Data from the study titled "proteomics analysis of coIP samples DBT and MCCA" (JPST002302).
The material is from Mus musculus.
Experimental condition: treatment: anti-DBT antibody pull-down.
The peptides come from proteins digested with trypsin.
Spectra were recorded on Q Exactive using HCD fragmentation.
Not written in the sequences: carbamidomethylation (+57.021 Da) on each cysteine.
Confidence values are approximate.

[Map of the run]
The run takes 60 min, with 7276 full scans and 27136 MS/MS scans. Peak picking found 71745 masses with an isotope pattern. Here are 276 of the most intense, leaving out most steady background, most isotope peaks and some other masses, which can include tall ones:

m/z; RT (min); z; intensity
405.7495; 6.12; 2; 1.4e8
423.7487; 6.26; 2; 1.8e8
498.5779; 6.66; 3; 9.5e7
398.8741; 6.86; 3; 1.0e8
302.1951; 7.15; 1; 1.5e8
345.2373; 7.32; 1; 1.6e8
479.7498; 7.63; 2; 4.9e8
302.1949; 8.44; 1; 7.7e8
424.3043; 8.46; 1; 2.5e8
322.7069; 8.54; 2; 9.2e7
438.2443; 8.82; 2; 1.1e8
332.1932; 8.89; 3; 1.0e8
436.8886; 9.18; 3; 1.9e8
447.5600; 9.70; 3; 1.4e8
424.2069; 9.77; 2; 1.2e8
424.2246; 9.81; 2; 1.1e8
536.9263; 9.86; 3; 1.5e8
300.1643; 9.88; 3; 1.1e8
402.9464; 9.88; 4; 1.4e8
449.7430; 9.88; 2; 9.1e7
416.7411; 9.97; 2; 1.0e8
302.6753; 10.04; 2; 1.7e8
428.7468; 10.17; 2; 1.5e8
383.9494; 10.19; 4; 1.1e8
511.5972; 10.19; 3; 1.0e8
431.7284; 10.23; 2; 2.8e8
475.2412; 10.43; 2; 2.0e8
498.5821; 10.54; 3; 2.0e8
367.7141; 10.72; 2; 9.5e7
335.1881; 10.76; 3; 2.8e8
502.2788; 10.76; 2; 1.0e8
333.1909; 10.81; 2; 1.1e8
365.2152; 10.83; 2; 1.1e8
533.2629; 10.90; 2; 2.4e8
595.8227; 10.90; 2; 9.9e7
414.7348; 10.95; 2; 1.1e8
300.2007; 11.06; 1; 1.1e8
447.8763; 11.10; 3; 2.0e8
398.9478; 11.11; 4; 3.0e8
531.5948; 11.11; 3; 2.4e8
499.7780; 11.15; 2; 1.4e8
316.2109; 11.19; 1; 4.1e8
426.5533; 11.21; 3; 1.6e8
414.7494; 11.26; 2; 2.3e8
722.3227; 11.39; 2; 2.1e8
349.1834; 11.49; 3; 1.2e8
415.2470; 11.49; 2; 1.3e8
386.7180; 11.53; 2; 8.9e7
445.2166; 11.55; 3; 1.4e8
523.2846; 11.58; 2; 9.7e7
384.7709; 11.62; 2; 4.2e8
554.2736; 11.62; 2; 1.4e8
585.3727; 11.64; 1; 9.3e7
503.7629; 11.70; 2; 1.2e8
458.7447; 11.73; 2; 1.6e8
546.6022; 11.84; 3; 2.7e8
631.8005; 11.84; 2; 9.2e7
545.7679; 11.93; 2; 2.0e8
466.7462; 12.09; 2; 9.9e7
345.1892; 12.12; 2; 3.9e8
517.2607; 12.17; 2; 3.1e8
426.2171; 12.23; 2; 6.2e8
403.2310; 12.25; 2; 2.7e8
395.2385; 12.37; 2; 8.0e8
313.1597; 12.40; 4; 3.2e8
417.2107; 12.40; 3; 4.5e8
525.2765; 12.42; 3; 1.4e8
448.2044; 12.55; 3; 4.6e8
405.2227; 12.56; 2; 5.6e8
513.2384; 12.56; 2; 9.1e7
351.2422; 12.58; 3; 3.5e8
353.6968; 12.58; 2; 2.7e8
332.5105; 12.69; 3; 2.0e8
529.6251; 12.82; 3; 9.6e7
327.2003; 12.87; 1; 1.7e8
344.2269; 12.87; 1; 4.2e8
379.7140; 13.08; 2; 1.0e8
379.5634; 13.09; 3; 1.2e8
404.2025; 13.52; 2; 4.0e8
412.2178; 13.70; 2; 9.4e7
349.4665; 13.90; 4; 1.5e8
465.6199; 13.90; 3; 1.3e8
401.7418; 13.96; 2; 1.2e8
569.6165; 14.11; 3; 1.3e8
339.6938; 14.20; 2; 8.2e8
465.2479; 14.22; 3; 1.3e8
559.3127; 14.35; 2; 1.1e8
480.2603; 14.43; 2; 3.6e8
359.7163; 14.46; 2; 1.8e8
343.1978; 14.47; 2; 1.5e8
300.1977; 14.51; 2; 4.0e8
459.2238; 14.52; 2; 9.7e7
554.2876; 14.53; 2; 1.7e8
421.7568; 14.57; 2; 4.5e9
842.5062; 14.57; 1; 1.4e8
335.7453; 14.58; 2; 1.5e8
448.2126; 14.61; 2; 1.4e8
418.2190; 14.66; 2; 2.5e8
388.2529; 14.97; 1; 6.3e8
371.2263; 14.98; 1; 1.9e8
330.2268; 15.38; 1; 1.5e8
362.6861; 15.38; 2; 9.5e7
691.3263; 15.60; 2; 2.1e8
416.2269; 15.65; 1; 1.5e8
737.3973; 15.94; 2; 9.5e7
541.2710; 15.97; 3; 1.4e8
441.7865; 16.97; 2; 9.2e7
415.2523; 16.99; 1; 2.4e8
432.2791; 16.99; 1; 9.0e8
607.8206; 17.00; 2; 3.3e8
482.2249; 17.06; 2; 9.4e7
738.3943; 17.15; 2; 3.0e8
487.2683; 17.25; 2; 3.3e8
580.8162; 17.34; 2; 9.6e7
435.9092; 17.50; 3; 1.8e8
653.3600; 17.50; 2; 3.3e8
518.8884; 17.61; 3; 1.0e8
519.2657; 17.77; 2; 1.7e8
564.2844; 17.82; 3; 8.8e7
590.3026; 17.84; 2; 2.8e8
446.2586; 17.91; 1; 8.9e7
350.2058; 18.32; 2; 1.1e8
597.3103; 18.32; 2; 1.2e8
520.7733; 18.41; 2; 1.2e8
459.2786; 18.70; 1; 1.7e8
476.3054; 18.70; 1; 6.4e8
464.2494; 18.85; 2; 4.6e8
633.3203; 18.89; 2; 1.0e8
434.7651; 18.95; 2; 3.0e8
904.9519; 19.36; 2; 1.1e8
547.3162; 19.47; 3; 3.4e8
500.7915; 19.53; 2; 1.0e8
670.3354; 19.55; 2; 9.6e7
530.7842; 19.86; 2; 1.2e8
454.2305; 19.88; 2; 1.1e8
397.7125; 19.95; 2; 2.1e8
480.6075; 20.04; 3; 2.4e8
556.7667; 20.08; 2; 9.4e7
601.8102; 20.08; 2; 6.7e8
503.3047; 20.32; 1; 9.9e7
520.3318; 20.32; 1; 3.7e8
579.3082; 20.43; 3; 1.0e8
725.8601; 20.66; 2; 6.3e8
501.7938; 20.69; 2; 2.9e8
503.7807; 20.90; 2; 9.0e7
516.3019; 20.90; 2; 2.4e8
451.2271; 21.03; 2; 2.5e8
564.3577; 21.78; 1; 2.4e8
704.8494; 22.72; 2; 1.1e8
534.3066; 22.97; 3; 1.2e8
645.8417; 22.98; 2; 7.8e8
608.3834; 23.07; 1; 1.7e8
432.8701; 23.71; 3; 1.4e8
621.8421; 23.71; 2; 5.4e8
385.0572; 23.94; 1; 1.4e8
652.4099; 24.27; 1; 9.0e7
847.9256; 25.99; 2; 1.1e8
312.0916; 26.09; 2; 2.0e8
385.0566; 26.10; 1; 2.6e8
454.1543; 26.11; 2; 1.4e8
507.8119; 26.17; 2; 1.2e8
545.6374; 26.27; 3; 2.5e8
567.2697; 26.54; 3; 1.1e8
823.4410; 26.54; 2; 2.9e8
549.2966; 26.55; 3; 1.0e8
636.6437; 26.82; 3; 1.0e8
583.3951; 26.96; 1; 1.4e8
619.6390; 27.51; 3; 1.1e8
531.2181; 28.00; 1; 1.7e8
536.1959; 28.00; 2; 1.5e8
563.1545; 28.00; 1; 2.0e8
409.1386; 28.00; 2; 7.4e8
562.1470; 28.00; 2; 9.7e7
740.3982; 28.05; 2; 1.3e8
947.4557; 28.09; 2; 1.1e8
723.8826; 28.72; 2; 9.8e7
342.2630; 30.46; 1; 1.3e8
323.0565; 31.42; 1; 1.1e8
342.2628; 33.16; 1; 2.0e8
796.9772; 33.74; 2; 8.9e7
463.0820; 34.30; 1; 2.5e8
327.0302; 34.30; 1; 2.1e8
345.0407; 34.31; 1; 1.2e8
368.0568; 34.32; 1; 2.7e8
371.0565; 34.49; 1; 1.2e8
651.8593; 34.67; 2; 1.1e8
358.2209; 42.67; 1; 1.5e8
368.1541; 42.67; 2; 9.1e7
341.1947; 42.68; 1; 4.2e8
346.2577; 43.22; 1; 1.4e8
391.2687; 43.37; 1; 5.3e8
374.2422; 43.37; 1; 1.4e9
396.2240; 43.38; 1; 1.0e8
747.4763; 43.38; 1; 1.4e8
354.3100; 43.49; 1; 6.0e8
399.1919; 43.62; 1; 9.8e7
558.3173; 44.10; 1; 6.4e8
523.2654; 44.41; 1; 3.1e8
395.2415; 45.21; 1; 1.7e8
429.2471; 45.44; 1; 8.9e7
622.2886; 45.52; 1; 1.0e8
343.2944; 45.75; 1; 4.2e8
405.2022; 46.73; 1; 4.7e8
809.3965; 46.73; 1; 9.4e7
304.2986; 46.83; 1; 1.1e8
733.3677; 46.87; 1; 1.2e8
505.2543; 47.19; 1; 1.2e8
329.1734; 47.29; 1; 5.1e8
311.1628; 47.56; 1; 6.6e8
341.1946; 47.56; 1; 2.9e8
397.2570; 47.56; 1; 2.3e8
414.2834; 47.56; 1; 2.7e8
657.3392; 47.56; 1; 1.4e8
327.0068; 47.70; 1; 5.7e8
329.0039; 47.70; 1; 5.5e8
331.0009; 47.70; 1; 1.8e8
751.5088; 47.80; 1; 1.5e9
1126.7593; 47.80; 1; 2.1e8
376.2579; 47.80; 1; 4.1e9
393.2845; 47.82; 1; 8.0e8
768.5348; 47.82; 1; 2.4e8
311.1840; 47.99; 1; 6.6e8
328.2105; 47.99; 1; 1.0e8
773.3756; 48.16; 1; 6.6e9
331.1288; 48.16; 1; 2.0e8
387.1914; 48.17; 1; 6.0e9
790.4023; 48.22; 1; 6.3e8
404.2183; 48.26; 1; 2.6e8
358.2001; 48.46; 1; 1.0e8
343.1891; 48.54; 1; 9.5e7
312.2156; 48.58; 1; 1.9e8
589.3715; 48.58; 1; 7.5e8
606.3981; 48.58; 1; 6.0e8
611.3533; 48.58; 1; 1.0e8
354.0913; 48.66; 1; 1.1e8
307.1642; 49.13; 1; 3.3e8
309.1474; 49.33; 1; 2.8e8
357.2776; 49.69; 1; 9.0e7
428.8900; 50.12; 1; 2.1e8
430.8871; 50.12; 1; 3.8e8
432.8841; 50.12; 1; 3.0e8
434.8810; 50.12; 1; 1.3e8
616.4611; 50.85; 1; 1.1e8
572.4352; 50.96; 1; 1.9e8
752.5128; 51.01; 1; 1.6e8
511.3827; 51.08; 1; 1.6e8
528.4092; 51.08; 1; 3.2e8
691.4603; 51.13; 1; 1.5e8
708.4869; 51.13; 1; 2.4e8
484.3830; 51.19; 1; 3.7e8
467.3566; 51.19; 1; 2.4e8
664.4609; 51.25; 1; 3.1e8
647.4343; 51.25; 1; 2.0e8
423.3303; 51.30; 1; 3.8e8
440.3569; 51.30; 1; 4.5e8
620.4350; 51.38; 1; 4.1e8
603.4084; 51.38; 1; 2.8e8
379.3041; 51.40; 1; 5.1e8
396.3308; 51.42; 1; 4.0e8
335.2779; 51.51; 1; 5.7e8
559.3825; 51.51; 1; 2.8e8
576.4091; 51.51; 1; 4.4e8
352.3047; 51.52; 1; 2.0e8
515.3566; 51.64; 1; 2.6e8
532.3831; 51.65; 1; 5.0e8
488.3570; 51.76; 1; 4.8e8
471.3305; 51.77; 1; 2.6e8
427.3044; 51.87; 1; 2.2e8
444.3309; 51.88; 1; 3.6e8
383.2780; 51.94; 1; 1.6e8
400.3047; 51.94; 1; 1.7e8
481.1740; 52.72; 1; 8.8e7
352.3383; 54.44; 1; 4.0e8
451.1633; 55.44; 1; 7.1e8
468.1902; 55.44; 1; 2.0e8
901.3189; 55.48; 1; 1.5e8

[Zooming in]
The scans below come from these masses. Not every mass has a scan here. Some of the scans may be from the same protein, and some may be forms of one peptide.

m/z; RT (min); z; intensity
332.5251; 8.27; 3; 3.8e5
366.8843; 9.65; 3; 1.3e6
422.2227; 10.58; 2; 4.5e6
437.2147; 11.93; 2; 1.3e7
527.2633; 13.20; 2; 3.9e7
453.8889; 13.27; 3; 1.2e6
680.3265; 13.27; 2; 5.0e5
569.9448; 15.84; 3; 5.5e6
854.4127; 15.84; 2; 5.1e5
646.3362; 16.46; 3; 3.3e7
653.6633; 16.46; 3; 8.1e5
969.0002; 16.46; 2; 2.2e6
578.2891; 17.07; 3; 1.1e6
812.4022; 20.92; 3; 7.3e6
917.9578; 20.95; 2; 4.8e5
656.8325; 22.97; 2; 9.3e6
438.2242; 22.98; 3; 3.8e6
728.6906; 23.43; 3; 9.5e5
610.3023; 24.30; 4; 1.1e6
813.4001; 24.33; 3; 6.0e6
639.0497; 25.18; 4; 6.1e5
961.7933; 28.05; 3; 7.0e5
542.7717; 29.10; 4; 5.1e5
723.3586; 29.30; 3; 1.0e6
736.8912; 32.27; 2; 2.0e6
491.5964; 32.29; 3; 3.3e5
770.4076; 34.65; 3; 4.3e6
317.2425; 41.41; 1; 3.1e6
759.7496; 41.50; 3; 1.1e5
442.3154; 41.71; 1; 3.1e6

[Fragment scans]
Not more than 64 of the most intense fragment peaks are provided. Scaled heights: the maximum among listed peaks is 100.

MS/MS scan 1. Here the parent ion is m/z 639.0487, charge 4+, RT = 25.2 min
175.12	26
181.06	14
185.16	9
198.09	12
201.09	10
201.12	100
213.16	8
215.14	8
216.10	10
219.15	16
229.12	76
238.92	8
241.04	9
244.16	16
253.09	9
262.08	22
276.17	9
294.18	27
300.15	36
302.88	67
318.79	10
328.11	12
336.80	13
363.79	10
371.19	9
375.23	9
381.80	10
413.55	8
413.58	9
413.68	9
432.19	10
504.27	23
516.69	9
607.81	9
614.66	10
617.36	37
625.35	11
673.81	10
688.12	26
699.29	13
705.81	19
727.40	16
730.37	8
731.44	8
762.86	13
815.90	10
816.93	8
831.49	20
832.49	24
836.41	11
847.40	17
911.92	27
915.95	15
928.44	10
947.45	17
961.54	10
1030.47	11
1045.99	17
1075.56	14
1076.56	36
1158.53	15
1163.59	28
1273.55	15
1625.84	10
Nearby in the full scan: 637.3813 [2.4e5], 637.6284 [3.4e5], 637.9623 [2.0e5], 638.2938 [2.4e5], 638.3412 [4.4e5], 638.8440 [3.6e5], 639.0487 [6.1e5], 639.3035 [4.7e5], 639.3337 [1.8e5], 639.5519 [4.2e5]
Interpretation: VEAVNM(ox)AEGIIHDTETKM(ox)EEFK [99%]
From: Stress-70 protein, mitochondrial (Hspa9, P38647)
Annotation:
mz,ion
294.18,y2+
699.29,y5+
928.44,y7+
1158.53,y9+
1273.55,y10+
705.81,y11++
847.40,y14++
911.92,y15++
947.45,y16++
229.12,b2+
300.15,b3+
276.17,y2-H2O+
201.12,a2+
371.19,internal-AEGI
432.19,internal-AVNM(ox)

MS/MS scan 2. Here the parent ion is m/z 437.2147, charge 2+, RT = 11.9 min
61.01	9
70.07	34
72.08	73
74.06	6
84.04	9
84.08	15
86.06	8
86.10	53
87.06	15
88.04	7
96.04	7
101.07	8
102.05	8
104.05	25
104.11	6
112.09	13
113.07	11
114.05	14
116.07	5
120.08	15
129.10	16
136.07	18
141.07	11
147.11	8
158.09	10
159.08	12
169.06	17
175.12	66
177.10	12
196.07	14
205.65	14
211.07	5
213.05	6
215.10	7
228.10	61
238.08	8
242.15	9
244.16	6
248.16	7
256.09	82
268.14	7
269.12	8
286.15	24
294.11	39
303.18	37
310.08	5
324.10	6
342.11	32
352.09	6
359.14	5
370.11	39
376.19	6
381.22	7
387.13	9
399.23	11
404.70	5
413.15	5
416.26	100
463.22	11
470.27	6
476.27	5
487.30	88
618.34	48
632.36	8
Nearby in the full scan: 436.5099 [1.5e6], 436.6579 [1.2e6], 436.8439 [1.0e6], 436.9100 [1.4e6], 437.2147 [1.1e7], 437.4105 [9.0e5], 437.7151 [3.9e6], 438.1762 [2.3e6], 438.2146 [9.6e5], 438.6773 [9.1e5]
Interpretation: (+26)-DNMALQR [90%]
From: Stress-70 protein, mitochondrial (Hspa9, P38647)
Annotation:
mz,ion
175.12,y1+
303.18,y2+
416.26,y3+
487.30,y4+
618.34,y5+
256.09,b2+
387.13,b3+
158.09,y1-NH3+
286.15,y2-NH3+
399.23,y3-NH3+
470.27,y4-NH3+
238.08,b2-H2O+
370.11,b3-NH3+
114.05,a1+
228.10,a2+
359.14,a3+
242.15,internal-LQ
84.04,Q-NH3 immonium
86.10,L/I immonium
87.06,N immonium
88.04,D immonium
101.07,Q immonium
104.05,M immonium
112.09,R-NH3 immonium

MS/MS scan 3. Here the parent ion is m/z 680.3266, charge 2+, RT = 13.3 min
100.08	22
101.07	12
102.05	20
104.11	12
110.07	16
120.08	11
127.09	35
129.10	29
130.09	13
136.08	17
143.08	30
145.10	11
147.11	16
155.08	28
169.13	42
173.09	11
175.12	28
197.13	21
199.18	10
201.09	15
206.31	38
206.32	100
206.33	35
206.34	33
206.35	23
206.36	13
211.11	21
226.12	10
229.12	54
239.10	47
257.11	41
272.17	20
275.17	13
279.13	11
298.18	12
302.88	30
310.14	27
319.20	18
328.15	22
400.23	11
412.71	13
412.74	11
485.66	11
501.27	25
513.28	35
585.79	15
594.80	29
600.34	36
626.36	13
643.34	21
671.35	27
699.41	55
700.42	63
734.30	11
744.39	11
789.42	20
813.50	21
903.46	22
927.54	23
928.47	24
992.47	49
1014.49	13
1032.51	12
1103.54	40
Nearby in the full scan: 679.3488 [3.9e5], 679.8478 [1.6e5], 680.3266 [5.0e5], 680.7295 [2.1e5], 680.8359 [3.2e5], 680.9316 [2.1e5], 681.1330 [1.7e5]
Interpretation: (+26)-ETAENYLGHTAK [80%]
From: Stress-70 protein, mitochondrial (Hspa9, P38647), if the peptide is right
Annotation:
mz,ion
147.11,y1+
319.20,y3+
513.28,y5+
626.36,y6+
789.42,y7+
903.46,y8+
1032.51,y9+
1103.54,y10+
257.11,b2+
328.15,b3+
734.30,b6+
129.10,y1-H2O+
130.09,y1-NH3+
1014.49,y9-H2O+
239.10,b2-H2O+
310.14,b3-H2O+
229.12,a2+
102.05,E immonium
110.07,H immonium
136.08,Y immonium

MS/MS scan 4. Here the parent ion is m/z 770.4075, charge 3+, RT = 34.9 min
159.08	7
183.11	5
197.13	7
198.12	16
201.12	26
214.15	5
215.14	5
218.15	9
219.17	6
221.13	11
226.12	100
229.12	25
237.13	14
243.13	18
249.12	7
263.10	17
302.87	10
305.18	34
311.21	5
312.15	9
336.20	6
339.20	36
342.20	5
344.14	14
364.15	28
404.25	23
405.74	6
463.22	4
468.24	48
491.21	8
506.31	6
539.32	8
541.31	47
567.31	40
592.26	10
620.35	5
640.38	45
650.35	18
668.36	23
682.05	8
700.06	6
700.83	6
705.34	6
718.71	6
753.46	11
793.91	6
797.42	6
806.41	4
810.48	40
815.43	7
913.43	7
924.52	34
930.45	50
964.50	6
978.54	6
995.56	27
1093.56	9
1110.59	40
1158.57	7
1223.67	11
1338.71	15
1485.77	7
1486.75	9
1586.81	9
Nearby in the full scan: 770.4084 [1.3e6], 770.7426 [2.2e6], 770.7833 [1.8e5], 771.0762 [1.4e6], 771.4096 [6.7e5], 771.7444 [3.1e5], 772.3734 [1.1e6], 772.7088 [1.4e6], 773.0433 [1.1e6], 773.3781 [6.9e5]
Interpretation: GVPQIEVTFDIDANGIVHVSAK [99%]
From: Stress-70 protein, mitochondrial (Hspa9, P38647)
Annotation:
mz,ion
218.15,y2+
305.18,y3+
404.25,y4+
541.31,y5+
640.38,y6+
753.46,y7+
810.48,y8+
405.74,y8++
924.52,y9+
995.56,y10+
1110.59,y11+
1223.67,y12+
1338.71,y13+
1485.77,y14+
1586.81,y15+
793.91,y15++
201.12,y2-NH3+
978.54,y10-NH3+
1093.56,y11-NH3+
336.20,internal-VHV
339.20,internal-PQI
342.20,internal-IEV
344.14,internal-DID
364.15,internal-TFD
463.22,internal-VTFD
468.24,internal-PQIE
491.21,internal-FDID
567.31,internal-PQIEV
668.36,internal-PQIEVT

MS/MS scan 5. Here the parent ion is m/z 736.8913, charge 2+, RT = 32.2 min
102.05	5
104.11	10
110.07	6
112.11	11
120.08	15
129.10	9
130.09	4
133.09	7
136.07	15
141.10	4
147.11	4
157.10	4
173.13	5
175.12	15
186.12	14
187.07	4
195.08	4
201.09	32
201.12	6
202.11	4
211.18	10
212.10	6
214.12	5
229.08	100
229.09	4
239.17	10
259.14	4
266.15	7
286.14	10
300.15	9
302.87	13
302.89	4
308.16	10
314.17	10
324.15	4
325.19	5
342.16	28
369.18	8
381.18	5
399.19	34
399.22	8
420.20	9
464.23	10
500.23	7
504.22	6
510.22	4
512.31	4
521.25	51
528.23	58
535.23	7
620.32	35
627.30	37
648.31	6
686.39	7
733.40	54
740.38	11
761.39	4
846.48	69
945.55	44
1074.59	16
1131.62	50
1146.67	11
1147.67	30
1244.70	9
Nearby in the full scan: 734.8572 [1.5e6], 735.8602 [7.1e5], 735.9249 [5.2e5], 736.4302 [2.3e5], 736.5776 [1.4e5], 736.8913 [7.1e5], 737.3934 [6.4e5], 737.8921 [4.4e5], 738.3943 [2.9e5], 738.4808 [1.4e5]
Interpretation: (+26)-SDIGEVILVGGMTR [85%]
From: Stress-70 protein, mitochondrial (Hspa9, P38647)
Annotation:
mz,ion
175.12,y1+
464.23,y4+
521.25,y5+
620.32,y6+
733.40,y7+
846.48,y8+
945.55,y9+
1074.59,y10+
1131.62,y11+
1244.70,y12+
229.08,b2+
342.16,b3+
399.19,b4+
528.23,b5+
627.30,b6+
740.38,b7+
259.14,y2-NH3+
504.22,y5-NH3+
324.15,b3-H2O+
381.18,b4-H2O+
510.22,b5-H2O+
201.09,a2+
314.17,a3+
500.23,a5+
129.10,internal-VG-CO
157.10,internal-VG
187.07,internal-GE
214.12,internal-VGG
286.14,internal-DIG
300.15,internal-IGE
399.22,internal-IGEV
102.05,E immonium

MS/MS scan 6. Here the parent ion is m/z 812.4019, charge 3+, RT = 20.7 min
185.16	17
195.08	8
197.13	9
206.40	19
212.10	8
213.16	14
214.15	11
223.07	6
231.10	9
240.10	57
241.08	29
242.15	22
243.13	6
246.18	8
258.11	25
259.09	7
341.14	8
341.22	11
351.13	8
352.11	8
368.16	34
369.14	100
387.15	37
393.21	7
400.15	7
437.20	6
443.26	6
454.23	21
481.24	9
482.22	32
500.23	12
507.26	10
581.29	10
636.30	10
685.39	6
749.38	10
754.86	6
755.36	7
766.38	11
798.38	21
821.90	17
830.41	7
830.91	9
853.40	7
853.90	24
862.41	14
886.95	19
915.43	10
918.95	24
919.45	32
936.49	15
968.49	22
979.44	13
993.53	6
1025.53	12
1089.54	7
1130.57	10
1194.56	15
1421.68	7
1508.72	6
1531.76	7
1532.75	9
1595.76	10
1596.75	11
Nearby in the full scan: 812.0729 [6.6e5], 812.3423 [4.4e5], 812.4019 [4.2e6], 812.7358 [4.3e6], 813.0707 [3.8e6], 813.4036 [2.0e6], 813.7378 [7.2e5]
Interpretation: EQQ(deam)IVIQSSGGLSKDDIENM(ox)VK [95%]
From: Stress-70 protein, mitochondrial (Hspa9, P38647)
Annotation:
mz,ion
246.18,y2+
393.21,y3+
507.26,y4+
636.30,y5+
749.38,y6+
979.44,y8+
1194.56,y10+
1421.68,y13+
1508.72,y14+
754.86,y14++
1595.76,y15+
798.38,y15++
862.41,y16++
918.95,y17++
968.49,y18++
1089.54,y20++
258.11,b2+
387.15,b3+
500.23,b4+
443.26,y4-CH4SO+
685.39,y6-CH4SO+
915.43,y8-CH4SO+
1130.57,y10-CH4SO+
1531.76,y15-CH4SO+
766.38,y15-CH4SO++
830.41,y16-CH4SO++
853.40,y16-H2O++
853.90,y16-NH3++
886.95,y17-CH4SO++
936.49,y18-CH4SO++
240.10,b2-H2O+
241.08,b2-NH3+
369.14,b3-H2O+
482.22,b4-H2O+
581.29,b5-H2O+
185.16,internal-IV-CO
213.16,internal-IV
214.15,internal-IQ-CO
242.15,internal-IQ
243.13,internal-Q(deam)I
341.22,internal-VIQ
755.36,y14++ isotope
830.91,y16-CH4SO++ isotope
919.45,y17++ isotope
1596.75,y15+ isotope

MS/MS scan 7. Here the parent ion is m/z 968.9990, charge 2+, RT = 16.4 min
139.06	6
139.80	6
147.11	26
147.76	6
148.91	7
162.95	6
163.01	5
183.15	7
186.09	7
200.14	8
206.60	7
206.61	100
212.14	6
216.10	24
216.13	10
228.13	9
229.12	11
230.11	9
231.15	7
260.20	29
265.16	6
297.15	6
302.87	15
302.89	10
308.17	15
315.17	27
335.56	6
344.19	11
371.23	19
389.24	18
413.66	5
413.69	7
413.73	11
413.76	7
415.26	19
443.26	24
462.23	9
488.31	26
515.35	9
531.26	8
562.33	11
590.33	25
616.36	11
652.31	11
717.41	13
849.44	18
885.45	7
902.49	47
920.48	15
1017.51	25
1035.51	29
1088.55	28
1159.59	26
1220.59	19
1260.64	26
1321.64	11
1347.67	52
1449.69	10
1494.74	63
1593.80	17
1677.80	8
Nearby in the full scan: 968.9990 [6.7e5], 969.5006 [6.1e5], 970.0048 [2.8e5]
Interpretation: KSQVFSTAADGQTQVEIK [99%]
From: Stress-70 protein, mitochondrial (Hspa9, P38647)
Annotation:
mz,ion
147.11,y1+
260.20,y2+
389.24,y3+
488.31,y4+
616.36,y5+
717.41,y6+
902.49,y8+
1017.51,y9+
1088.55,y10+
1159.59,y11+
1260.64,y12+
1347.67,y13+
1494.74,y14+
1593.80,y15+
216.13,b2+
344.19,b3+
443.26,b4+
590.33,b5+
849.44,b8+
920.48,b9+
1035.51,b10+
1220.59,b12+
1321.64,b13+
1449.69,b14+
1677.80,b16+
371.23,y3-H2O+
652.31,b13-H2O++
415.26,a4+
562.33,a5+
186.09,internal-GQ
200.14,internal-QV-CO
216.10,internal-SQ
228.13,internal-QV
229.12,internal-VE
230.11,internal-QT
315.17,internal-SQV
462.23,internal-SQVF

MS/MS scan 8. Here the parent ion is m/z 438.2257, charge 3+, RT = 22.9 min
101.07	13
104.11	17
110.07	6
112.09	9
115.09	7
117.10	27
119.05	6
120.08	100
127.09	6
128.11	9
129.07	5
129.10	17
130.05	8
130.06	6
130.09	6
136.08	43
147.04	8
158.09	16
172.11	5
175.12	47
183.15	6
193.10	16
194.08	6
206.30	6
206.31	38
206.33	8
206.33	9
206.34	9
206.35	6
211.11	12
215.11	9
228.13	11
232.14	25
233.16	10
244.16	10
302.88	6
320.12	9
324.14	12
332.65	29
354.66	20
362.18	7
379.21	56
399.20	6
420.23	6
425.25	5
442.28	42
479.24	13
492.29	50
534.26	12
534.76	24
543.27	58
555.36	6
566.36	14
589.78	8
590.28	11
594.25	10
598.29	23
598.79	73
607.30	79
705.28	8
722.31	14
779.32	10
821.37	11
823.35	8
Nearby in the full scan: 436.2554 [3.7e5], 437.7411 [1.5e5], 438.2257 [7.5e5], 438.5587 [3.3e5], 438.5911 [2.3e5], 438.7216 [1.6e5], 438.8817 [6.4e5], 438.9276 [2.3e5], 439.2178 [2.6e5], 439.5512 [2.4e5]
Interpretation: VQQTVQDLFGR with a sodium ion in place of a proton (+21.982 Da) (unlocalised) [90%]
From: Stress-70 protein, mitochondrial (Hspa9, P38647)
Annotation:
mz,ion
175.12,y1+
232.14,y2+
379.21,y3+
492.29,y4+
479.24,y8++
543.27,y9++
607.30,y10++
228.13,b2+
821.37,b7+
158.09,y1-NH3+
215.11,y2-NH3+
362.18,y3-NH3+
534.26,y9-H2O++
534.76,y9-NH3++
598.29,y10-H2O++
598.79,y10-NH3++
211.11,b2-NH3+
101.07,Q immonium
112.09,R-NH3 immonium
120.08,F immonium

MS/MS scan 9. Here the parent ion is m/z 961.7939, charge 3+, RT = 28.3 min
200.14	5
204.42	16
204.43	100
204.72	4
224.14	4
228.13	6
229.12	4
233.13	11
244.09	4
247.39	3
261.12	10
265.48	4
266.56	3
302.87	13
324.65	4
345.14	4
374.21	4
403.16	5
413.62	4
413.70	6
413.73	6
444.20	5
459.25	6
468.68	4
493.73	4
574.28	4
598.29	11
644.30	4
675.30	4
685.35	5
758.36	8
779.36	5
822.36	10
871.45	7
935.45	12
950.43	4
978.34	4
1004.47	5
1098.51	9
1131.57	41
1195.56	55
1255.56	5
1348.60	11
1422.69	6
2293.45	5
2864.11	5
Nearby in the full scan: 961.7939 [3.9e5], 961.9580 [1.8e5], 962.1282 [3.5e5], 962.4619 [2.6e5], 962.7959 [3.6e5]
Interpretation: (ac)-AKCELSSSVQTDINLPYLTM(ox)DASGPK [30%]
From: Stress-70 protein, mitochondrial (Hspa9, P38647), if the peptide is right
Annotation:
mz,ion
459.25,y5+
574.28,y6+
822.36,y8+
935.45,y9+
1098.51,y10+
1195.56,y11+
598.29,y11++
1422.69,y13+
644.30,b5+
1004.47,b9+
1348.60,b12+
871.45,y9-CH4SO+
1131.57,y11-CH4SO+
224.14,b2-H2O+
444.20,b8-H2O++
493.73,b9-H2O++
779.36,b14-H2O++
345.14,internal-QTD
374.21,internal-LPY
403.16,internal-CEL

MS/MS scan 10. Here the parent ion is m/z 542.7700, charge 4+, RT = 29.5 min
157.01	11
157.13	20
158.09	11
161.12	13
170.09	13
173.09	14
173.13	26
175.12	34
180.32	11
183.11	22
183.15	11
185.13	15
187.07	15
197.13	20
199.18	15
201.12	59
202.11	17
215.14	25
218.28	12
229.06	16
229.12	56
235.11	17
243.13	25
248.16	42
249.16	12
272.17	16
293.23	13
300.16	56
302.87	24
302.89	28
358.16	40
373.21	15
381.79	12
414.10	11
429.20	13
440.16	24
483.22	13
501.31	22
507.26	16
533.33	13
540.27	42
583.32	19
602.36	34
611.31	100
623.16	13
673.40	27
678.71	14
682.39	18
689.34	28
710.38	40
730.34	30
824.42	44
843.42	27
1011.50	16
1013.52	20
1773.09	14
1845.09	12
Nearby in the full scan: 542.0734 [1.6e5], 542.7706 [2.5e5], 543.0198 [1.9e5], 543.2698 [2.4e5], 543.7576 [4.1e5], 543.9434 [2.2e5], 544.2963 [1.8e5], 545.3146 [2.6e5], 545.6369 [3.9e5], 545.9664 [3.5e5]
Interpretation: (+26)-ERVEAVNMAEGIIHDTETK [60%]
From: Stress-70 protein, mitochondrial (Hspa9, P38647), if the peptide is right
Annotation:
mz,ion
248.16,y2+
730.34,y6+
843.42,y7+
1013.52,y9+
507.26,y9++
540.27,b4+
611.31,b5+
710.38,b6+
824.42,b7+
583.32,a5+
682.39,a6+
300.16,internal-VEA

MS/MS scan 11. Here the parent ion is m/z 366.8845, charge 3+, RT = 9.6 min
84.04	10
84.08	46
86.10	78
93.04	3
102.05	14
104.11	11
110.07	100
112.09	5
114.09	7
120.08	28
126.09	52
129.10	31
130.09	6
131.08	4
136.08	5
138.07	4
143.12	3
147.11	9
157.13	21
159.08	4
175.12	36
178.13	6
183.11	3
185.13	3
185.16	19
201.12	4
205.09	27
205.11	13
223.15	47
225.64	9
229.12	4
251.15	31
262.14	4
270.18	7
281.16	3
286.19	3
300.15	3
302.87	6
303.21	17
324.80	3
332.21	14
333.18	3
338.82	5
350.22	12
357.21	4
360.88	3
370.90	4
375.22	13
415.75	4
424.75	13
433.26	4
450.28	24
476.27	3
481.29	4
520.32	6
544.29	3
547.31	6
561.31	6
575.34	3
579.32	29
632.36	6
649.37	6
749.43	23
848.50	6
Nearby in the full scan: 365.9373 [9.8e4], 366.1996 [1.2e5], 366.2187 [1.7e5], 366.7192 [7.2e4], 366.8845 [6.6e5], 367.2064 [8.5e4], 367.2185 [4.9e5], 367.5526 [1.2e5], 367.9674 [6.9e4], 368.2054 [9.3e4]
Interpretation: HIVK(ac)EFKR [90%]
From: Stress-70 protein, mitochondrial (Hspa9, P38647)
Annotation:
mz,ion
175.12,y1+
303.21,y2+
450.28,y3+
225.64,y3++
579.32,y4+
749.43,y5+
375.22,y5++
848.50,y6+
424.75,y6++
481.29,y7++
251.15,b2+
350.22,b3+
520.32,b4+
649.37,b5+
286.19,y2-NH3+
433.26,y3-NH3+
561.31,y4-H2O+
281.16,y4-H2O++
415.75,y6-H2O++
332.21,b3-H2O+
223.15,a2+
360.88,p-H2O+++
270.18,internal-VK(ac)
300.15,internal-K(ac)E
84.04,E-H2O immonium
84.08,K-NH3 immonium
86.10,L/I immonium
102.05,E immonium
110.07,H immonium
112.09,R-NH3 immonium
120.08,F immonium
126.09,K(ac)-NH3 immonium
143.12,K(ac) immonium

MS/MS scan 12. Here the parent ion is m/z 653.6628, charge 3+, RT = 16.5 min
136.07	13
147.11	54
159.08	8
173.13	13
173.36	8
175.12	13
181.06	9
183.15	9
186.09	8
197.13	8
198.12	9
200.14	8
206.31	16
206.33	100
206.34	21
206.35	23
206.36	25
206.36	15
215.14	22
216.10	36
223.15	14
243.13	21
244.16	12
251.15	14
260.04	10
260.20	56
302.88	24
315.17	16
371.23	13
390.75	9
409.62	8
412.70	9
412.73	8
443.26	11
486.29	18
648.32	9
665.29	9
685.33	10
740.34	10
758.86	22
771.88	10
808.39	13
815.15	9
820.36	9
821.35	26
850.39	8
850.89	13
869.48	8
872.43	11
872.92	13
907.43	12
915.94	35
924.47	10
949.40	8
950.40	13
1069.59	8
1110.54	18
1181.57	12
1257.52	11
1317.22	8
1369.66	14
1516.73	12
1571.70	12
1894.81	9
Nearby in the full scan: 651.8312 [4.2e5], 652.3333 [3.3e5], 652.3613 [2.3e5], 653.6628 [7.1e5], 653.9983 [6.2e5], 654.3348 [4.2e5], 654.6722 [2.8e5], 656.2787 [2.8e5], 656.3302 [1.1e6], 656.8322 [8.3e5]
Compared with scan 7, the neutral mass is about 21.98 Da heavier. Recurring here: scan 7's b4+, y1+ and y2+. Shifted by that mass: that scan's y8+ to 924.47, y10+ to 1110.54, y11+ to 1181.57, y13+ to 1369.66, y14+ to 1516.73.
Interpretation: KSQVFSTAADGQTQVEIK and a sodium ion in place of a proton (+21.982 Da), position not fixed by the fragments [90%]
From: Stress-70 protein, mitochondrial (Hspa9, P38647)
Annotation:
mz,ion
147.11,y1+
260.20,y2+
924.47,y8+
1110.54,y10+
1181.57,y11+
1369.66,y13+
685.33,y13++
1516.73,y14+
758.86,y14++
808.39,y15++
872.43,y16++
915.94,y17++
443.26,b4+
850.39,b16++
907.43,y17-NH3++
198.12,b2-H2O+
315.17,internal-SQV
850.89,b16++ isotope
872.92,y16++ isotope

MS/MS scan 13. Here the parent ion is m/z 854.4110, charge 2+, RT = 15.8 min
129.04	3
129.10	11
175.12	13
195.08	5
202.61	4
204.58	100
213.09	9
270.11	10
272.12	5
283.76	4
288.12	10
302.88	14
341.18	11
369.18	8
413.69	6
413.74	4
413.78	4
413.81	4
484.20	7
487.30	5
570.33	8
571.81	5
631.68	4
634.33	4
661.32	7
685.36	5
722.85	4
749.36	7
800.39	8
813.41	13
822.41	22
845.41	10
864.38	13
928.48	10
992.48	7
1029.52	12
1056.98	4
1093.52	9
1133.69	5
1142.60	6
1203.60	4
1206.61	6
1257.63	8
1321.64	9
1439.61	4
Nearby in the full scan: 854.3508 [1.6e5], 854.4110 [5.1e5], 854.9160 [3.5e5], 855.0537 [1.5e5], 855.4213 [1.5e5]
Interpretation: ETGVDLTKDN(deam)M(ox)ALQR [95%]
From: Stress-70 protein, mitochondrial (Hspa9, P38647)
Annotation:
mz,ion
175.12,y1+
634.33,y5+
749.36,y6+
864.38,y7+
992.48,y8+
1093.52,y9+
1206.61,y10+
1321.64,y11+
661.32,y11++
288.12,b3+
570.33,y5-CH4SO+
685.36,y6-CH4SO+
800.39,y7-CH4SO+
928.48,y8-CH4SO+
1029.52,y9-CH4SO+
1142.60,y10-CH4SO+
1257.63,y11-CH4SO+
213.09,b2-H2O+
270.11,b3-H2O+
369.18,b4-H2O+
484.20,b5-H2O+
822.41,p-CH4SO++
845.41,p-H2O++
272.12,internal-GVD

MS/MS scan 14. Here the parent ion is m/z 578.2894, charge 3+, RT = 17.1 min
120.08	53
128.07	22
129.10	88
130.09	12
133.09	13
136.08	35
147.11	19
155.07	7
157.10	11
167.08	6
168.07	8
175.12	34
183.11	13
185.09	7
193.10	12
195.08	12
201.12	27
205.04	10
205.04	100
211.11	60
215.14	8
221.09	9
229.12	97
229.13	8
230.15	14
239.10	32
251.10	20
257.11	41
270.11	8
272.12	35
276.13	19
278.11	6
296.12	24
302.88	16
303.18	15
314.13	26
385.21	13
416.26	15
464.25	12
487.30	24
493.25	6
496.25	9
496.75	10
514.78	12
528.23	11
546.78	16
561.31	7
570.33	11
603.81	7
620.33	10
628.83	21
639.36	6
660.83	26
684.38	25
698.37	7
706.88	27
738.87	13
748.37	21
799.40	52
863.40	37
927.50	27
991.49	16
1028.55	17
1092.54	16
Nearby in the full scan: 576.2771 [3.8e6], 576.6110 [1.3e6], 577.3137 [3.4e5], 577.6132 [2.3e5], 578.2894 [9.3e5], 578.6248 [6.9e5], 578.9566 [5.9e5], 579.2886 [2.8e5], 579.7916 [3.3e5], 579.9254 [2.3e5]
Relative to scan 2, the neutral mass is about 859.43 Da heavier. The peaks in common include that scan's y1+, y2+, y3+ and y4+.
Interpretation: (+26)-ETGVDLTKDNM(ox)ALQR [85%]
From: Stress-70 protein, mitochondrial (Hspa9, P38647)
Annotation:
mz,ion
175.12,y1+
303.18,y2+
416.26,y3+
487.30,y4+
748.37,y6+
863.40,y7+
991.49,y8+
496.25,y8++
1092.54,y9+
546.78,y9++
660.83,y11++
738.87,y13++
257.11,b2+
314.13,b3+
528.23,b5+
570.33,y5-CH4SO+
684.38,y6-CH4SO+
799.40,y7-CH4SO+
927.50,y8-CH4SO+
464.25,y8-CH4SO++
1028.55,y9-CH4SO+
514.78,y9-CH4SO++
628.83,y11-CH4SO++
706.88,y13-CH4SO++
239.10,b2-H2O+
296.12,b3-H2O+
128.07,a1+
229.12,a2+
272.12,internal-GVD
385.21,internal-GVDL
496.75,y8++ isotope

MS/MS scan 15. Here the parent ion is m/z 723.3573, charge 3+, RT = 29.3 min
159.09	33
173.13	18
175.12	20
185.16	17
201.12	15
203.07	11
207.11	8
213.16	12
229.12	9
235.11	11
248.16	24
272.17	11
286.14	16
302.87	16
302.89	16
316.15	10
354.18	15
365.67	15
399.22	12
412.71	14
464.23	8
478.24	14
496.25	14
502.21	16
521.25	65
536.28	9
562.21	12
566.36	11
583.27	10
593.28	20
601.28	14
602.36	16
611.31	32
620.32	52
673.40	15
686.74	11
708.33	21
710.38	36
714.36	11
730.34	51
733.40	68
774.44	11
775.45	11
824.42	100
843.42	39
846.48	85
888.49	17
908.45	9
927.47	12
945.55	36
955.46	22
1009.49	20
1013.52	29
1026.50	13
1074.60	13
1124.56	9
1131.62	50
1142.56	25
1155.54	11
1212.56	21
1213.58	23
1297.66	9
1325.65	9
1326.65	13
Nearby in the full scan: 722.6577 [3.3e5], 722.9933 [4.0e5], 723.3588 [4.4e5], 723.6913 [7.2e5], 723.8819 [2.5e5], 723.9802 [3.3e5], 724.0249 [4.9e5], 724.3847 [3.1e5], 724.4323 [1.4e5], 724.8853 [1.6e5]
Interpretation: no reliable match

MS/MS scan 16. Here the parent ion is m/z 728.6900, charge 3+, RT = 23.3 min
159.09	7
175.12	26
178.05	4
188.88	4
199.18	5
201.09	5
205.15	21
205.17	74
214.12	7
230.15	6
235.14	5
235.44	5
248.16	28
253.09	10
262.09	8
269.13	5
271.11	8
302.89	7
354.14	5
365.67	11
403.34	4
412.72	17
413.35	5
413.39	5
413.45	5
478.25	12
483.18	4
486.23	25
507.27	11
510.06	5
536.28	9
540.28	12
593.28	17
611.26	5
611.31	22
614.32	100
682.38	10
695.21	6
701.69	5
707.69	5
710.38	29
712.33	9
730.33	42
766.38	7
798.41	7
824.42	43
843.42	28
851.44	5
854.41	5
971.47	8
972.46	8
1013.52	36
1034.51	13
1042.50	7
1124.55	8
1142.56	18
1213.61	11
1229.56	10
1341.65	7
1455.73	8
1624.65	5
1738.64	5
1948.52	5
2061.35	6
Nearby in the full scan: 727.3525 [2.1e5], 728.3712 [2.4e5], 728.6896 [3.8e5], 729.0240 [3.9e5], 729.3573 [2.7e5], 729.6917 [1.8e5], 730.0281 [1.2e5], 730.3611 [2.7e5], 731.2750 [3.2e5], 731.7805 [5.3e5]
Interpretation: none found

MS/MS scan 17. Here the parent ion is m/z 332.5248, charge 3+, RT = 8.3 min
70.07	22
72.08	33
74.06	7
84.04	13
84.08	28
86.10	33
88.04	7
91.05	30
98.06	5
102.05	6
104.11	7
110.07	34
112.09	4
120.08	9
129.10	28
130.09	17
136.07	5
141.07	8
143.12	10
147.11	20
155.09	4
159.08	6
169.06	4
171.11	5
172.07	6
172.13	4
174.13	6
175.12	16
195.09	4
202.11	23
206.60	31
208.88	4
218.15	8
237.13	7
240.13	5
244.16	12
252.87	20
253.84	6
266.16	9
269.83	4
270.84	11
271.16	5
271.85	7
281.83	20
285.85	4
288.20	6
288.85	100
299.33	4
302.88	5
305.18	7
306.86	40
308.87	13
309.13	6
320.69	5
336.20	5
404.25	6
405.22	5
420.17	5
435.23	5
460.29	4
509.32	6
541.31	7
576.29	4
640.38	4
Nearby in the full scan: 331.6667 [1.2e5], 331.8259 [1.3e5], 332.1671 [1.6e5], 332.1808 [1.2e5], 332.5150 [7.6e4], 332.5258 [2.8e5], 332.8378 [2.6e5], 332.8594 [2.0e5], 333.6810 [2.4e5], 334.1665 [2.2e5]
Relative to scan 4, the neutral mass is about 1313.65 Da lighter. The peaks in common include scan 4's y2+, y3+, y4+, y5+ and y6+.
Interpretation: ANGIVHVSAK [95%]
From: Stress-70 protein, mitochondrial (Hspa9, P38647)
Annotation:
mz,ion
147.11,y1+
74.06,y1++
218.15,y2+
305.18,y3+
404.25,y4+
541.31,y5+
271.16,y5++
640.38,y6+
320.69,y6++
129.10,y1-H2O+
130.09,y1-NH3+
169.06,b2-NH3+
336.20,internal-VHV
72.08,V immonium
84.08,K-NH3 immonium
86.10,L/I immonium
110.07,H immonium

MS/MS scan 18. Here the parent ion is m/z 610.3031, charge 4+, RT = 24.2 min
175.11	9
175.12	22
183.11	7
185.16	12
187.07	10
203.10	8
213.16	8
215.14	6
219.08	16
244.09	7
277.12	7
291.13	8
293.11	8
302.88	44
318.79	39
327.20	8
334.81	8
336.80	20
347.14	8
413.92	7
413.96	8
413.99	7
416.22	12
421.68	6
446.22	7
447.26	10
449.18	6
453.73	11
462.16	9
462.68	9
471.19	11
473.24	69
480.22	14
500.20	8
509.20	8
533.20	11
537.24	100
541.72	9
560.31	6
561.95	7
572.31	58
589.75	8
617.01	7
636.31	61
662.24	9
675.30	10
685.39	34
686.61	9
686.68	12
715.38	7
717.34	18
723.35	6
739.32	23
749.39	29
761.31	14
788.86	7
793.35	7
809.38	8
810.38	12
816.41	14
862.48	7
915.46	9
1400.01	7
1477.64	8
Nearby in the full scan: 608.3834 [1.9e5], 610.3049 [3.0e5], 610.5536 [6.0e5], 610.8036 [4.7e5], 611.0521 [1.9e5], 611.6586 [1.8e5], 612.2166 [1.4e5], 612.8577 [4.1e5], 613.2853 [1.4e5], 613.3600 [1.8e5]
Interpretation: AM(ox)QDAEVSKSDIGEVILVGGM(ox)TR [99%]
From: Stress-70 protein, mitochondrial (Hspa9, P38647)
Annotation:
mz,ion
175.12,y1+
480.22,y4+
537.24,y5+
636.31,y6+
749.39,y7+
862.48,y8+
219.08,b2+
347.14,b3+
462.16,b4+
533.20,b5+
662.24,b6+
761.31,b7+
589.75,b11++
1477.64,b14+
739.32,b14++
788.86,b15++
203.10,y3-H2O++
416.22,y4-CH4SO+
473.24,y5-CH4SO+
572.31,y6-CH4SO+
685.39,y7-CH4SO+
327.20,internal-LVGG

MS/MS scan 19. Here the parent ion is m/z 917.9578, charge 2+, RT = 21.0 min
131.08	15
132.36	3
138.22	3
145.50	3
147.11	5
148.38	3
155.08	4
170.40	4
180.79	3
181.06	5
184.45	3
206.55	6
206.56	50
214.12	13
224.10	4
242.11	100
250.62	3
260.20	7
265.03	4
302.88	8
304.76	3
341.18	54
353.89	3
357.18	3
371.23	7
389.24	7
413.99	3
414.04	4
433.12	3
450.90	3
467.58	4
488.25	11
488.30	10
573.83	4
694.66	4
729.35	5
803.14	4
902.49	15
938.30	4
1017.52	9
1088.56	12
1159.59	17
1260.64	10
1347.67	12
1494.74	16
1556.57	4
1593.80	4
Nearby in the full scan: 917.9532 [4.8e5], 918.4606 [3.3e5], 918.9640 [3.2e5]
Compared with scan 7, the neutral mass is about 102.08 Da lighter. Shared peaks include scan 7's y8+, y9+, y10+, y11+, y12+, y13+, y14+ and y15+. Shifted by that mass: that scan's b3+ to 242.11 (b2+ here), b4+ to 341.18 (b3+ here), b5+ to 488.25 (b4+ here).
Interpretation: (+26)-SQVFSTAADGQTQVEIK [85%]
From: Stress-70 protein, mitochondrial (Hspa9, P38647)
Annotation:
mz,ion
147.11,y1+
260.20,y2+
389.24,y3+
488.30,y4+
902.49,y8+
1017.52,y9+
1088.56,y10+
1159.59,y11+
1260.64,y12+
1347.67,y13+
1494.74,y14+
1593.80,y15+
242.11,b2+
341.18,b3+
488.25,b4+
371.23,y3-H2O+
224.10,b2-H2O+
729.35,b7-H2O+
214.12,a2+
357.18,internal-QVE

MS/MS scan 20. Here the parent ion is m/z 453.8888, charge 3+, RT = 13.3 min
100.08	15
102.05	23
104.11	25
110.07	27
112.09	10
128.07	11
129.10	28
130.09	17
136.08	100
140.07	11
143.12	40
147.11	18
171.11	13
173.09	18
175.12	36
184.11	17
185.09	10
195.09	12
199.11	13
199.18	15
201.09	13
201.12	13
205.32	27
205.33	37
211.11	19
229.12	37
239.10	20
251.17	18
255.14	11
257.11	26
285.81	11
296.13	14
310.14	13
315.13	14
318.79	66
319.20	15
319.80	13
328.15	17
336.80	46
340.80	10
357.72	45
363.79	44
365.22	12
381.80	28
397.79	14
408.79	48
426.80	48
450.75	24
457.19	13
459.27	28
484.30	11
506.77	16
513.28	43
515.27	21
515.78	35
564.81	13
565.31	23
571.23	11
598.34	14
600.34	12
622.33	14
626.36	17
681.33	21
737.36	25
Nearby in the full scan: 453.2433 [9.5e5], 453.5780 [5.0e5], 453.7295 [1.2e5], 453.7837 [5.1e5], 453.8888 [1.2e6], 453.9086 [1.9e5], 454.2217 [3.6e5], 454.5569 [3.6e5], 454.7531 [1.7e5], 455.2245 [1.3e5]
Interpretation: (+26)-ETAENYLGHTAK [85%]
From: Stress-70 protein, mitochondrial (Hspa9, P38647)
Annotation:
mz,ion
147.11,y1+
319.20,y3+
513.28,y5+
626.36,y6+
257.11,b2+
328.15,b3+
457.19,b4+
571.23,b5+
129.10,y1-H2O+
130.09,y1-NH3+
201.12,y2-NH3+
239.10,b2-H2O+
310.14,b3-H2O+
128.07,a1+
229.12,a2+
296.13,internal-GHT
315.13,internal-AEN
102.05,E immonium
110.07,H immonium
136.08,Y immonium

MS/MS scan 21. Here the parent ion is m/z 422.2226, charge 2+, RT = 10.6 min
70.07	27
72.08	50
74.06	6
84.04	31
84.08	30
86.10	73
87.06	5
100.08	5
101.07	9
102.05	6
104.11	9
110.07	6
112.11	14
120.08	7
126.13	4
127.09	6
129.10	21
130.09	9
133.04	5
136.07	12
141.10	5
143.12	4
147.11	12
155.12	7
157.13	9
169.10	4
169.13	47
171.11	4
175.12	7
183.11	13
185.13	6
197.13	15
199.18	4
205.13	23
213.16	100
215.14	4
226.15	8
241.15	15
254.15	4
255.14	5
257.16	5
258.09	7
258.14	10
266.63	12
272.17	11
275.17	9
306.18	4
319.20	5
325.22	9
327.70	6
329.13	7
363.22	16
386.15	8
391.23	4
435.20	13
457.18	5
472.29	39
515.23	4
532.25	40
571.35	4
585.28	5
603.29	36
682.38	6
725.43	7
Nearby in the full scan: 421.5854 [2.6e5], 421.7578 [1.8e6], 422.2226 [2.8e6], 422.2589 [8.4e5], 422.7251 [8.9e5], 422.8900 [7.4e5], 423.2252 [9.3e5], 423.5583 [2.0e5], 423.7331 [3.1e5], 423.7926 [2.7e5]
Interpretation: (+26)-TIAPCQK [65%]
From: Stress-70 protein, mitochondrial (Hspa9, P38647), if the peptide is right
Annotation:
mz,ion
147.11,y1+
275.17,y2+
435.20,y3+
532.25,y4+
266.63,y4++
603.29,y5+
241.15,b2+
129.10,y1-H2O+
130.09,y1-NH3+
257.16,y2-H2O+
258.14,y2-NH3+
515.23,y4-NH3+
391.23,b4-H2O+
100.08,a1+
213.16,a2+
141.10,internal-AP-CO
157.13,internal-IA-CO
169.10,internal-AP
185.13,internal-IA
258.09,internal-PC
329.13,internal-APC
386.15,internal-PCQ
457.18,internal-APCQ
70.07,P immonium
74.06,T immonium
84.04,Q-NH3 immonium
84.08,K-NH3 immonium
86.10,L/I immonium
101.07,Q immonium
133.04,C(cam) immonium

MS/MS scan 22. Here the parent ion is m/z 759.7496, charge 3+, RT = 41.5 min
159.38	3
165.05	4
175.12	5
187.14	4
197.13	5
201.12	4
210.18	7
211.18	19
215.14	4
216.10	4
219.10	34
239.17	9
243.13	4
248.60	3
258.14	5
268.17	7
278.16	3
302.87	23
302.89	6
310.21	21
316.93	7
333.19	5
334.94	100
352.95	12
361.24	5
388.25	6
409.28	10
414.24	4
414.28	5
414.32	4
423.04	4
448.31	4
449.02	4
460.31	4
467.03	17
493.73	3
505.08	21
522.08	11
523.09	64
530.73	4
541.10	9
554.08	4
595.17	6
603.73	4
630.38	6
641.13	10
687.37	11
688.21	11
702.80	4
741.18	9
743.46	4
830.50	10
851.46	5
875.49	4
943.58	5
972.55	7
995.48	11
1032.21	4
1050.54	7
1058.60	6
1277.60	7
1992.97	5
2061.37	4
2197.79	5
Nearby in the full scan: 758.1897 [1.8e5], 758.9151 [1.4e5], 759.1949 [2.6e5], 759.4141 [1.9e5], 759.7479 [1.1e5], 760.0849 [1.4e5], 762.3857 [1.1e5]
Interpretation: (+26)-VIAVYDLGGGTFDISILEIQK [90%]
From: Stress-70 protein, mitochondrial (Hspa9, P38647)
Annotation:
mz,ion
388.25,y3+
630.38,y5+
743.46,y6+
830.50,y7+
943.58,y8+
1058.60,y9+
239.17,b2+
310.21,b3+
409.28,b4+
687.37,b6+
258.14,y2-NH3+
211.18,a2+

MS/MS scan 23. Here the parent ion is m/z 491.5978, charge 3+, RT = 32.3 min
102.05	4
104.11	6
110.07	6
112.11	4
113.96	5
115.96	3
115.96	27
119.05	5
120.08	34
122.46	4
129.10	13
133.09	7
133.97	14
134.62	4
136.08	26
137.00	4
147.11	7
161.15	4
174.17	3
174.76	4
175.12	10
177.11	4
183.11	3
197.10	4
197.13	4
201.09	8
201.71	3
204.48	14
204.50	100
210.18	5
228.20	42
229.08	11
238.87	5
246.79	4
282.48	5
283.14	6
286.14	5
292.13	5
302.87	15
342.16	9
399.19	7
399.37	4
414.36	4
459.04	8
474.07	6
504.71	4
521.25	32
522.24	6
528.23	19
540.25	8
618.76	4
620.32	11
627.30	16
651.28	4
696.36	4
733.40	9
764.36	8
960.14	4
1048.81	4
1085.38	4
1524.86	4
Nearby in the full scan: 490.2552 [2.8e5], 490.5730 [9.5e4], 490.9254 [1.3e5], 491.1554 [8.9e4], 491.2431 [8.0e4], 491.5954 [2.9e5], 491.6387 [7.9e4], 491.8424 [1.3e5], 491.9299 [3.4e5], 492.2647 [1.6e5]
Same neutral mass as scan 5, in a different charge state and at about the same time. Shared peaks include scan 5's b3+, b4+, b5+, b6+, y1+, y5+, y6+ and y7+.
Interpretation: (+26)-SDIGEVILVGGMTR [90%]
From: Stress-70 protein, mitochondrial (Hspa9, P38647)
Annotation:
mz,ion
175.12,y1+
521.25,y5+
620.32,y6+
733.40,y7+
229.08,b2+
342.16,b3+
399.19,b4+
528.23,b5+
627.30,b6+
201.09,a2+
286.14,internal-DIG
102.05,E immonium

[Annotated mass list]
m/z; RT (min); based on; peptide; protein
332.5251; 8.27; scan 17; ANGIVHVSAK; Hspa9
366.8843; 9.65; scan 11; HIVK(ac)EFKR; Hspa9
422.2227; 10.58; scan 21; (+26)-TIAPCQK (uncertain); Hspa9, if the peptide is right
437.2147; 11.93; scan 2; (+26)-DNMALQR; Hspa9
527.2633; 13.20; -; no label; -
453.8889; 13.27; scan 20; (+26)-ETAENYLGHTAK; Hspa9
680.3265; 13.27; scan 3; (+26)-ETAENYLGHTAK (uncertain); Hspa9, if the peptide is right
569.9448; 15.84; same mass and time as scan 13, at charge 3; ETGVDLTKDN(deam)M(ox)ALQR; Hspa9
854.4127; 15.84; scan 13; ETGVDLTKDN(deam)M(ox)ALQR; Hspa9
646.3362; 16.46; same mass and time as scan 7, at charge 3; KSQVFSTAADGQTQVEIK; Hspa9
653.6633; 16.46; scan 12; KSQVFSTAADGQTQVEIK with a sodium ion in place of a proton (+21.982 Da) (unlocalised); Hspa9
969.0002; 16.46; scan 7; KSQVFSTAADGQTQVEIK; Hspa9
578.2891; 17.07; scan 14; (+26)-ETGVDLTKDNM(ox)ALQR; Hspa9
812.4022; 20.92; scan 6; EQQ(deam)IVIQSSGGLSKDDIENM(ox)VK; Hspa9
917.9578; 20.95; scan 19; (+26)-SQVFSTAADGQTQVEIK; Hspa9
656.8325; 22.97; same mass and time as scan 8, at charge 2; VQQTVQDLFGR plus a sodium ion in place of a proton (+21.982 Da), site not determined; Hspa9
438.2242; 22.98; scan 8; VQQTVQDLFGR, carrying a sodium ion in place of a proton (+21.982 Da) at an undetermined site; Hspa9
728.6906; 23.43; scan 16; no label; -
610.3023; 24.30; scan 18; AM(ox)QDAEVSKSDIGEVILVGGM(ox)TR; Hspa9
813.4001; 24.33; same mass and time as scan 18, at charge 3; AM(ox)QDAEVSKSDIGEVILVGGM(ox)TR; Hspa9
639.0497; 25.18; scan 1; VEAVNM(ox)AEGIIHDTETKM(ox)EEFK; Hspa9
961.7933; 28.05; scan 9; (ac)-AKCELSSSVQTDINLPYLTM(ox)DASGPK (only a guess); Hspa9, if the peptide is right
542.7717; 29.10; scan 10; (+26)-ERVEAVNMAEGIIHDTETK (uncertain); Hspa9, if the peptide is right
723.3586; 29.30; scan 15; no label; -
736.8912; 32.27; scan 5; (+26)-SDIGEVILVGGMTR; Hspa9
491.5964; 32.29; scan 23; (+26)-SDIGEVILVGGMTR; Hspa9
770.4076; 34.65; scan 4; GVPQIEVTFDIDANGIVHVSAK; Hspa9
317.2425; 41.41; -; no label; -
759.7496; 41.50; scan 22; (+26)-VIAVYDLGGGTFDISILEIQK; Hspa9
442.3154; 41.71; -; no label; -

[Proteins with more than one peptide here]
- Scans 1, 2, 4, 5, 6, 7, 8, 11, 12, 13, 14, 17, 18, 19, 20, 22 and 23: 14 peptides of Stress-70 protein, mitochondrial (Hspa9, P38647). These scans cover residues 176-187, 239-259, 285-307, 369-391, 395-405, 468-485, 514-535, 542-563 and 579-600 of its 679 residues. Scans 3, 9, 10 and 21 may belong here too.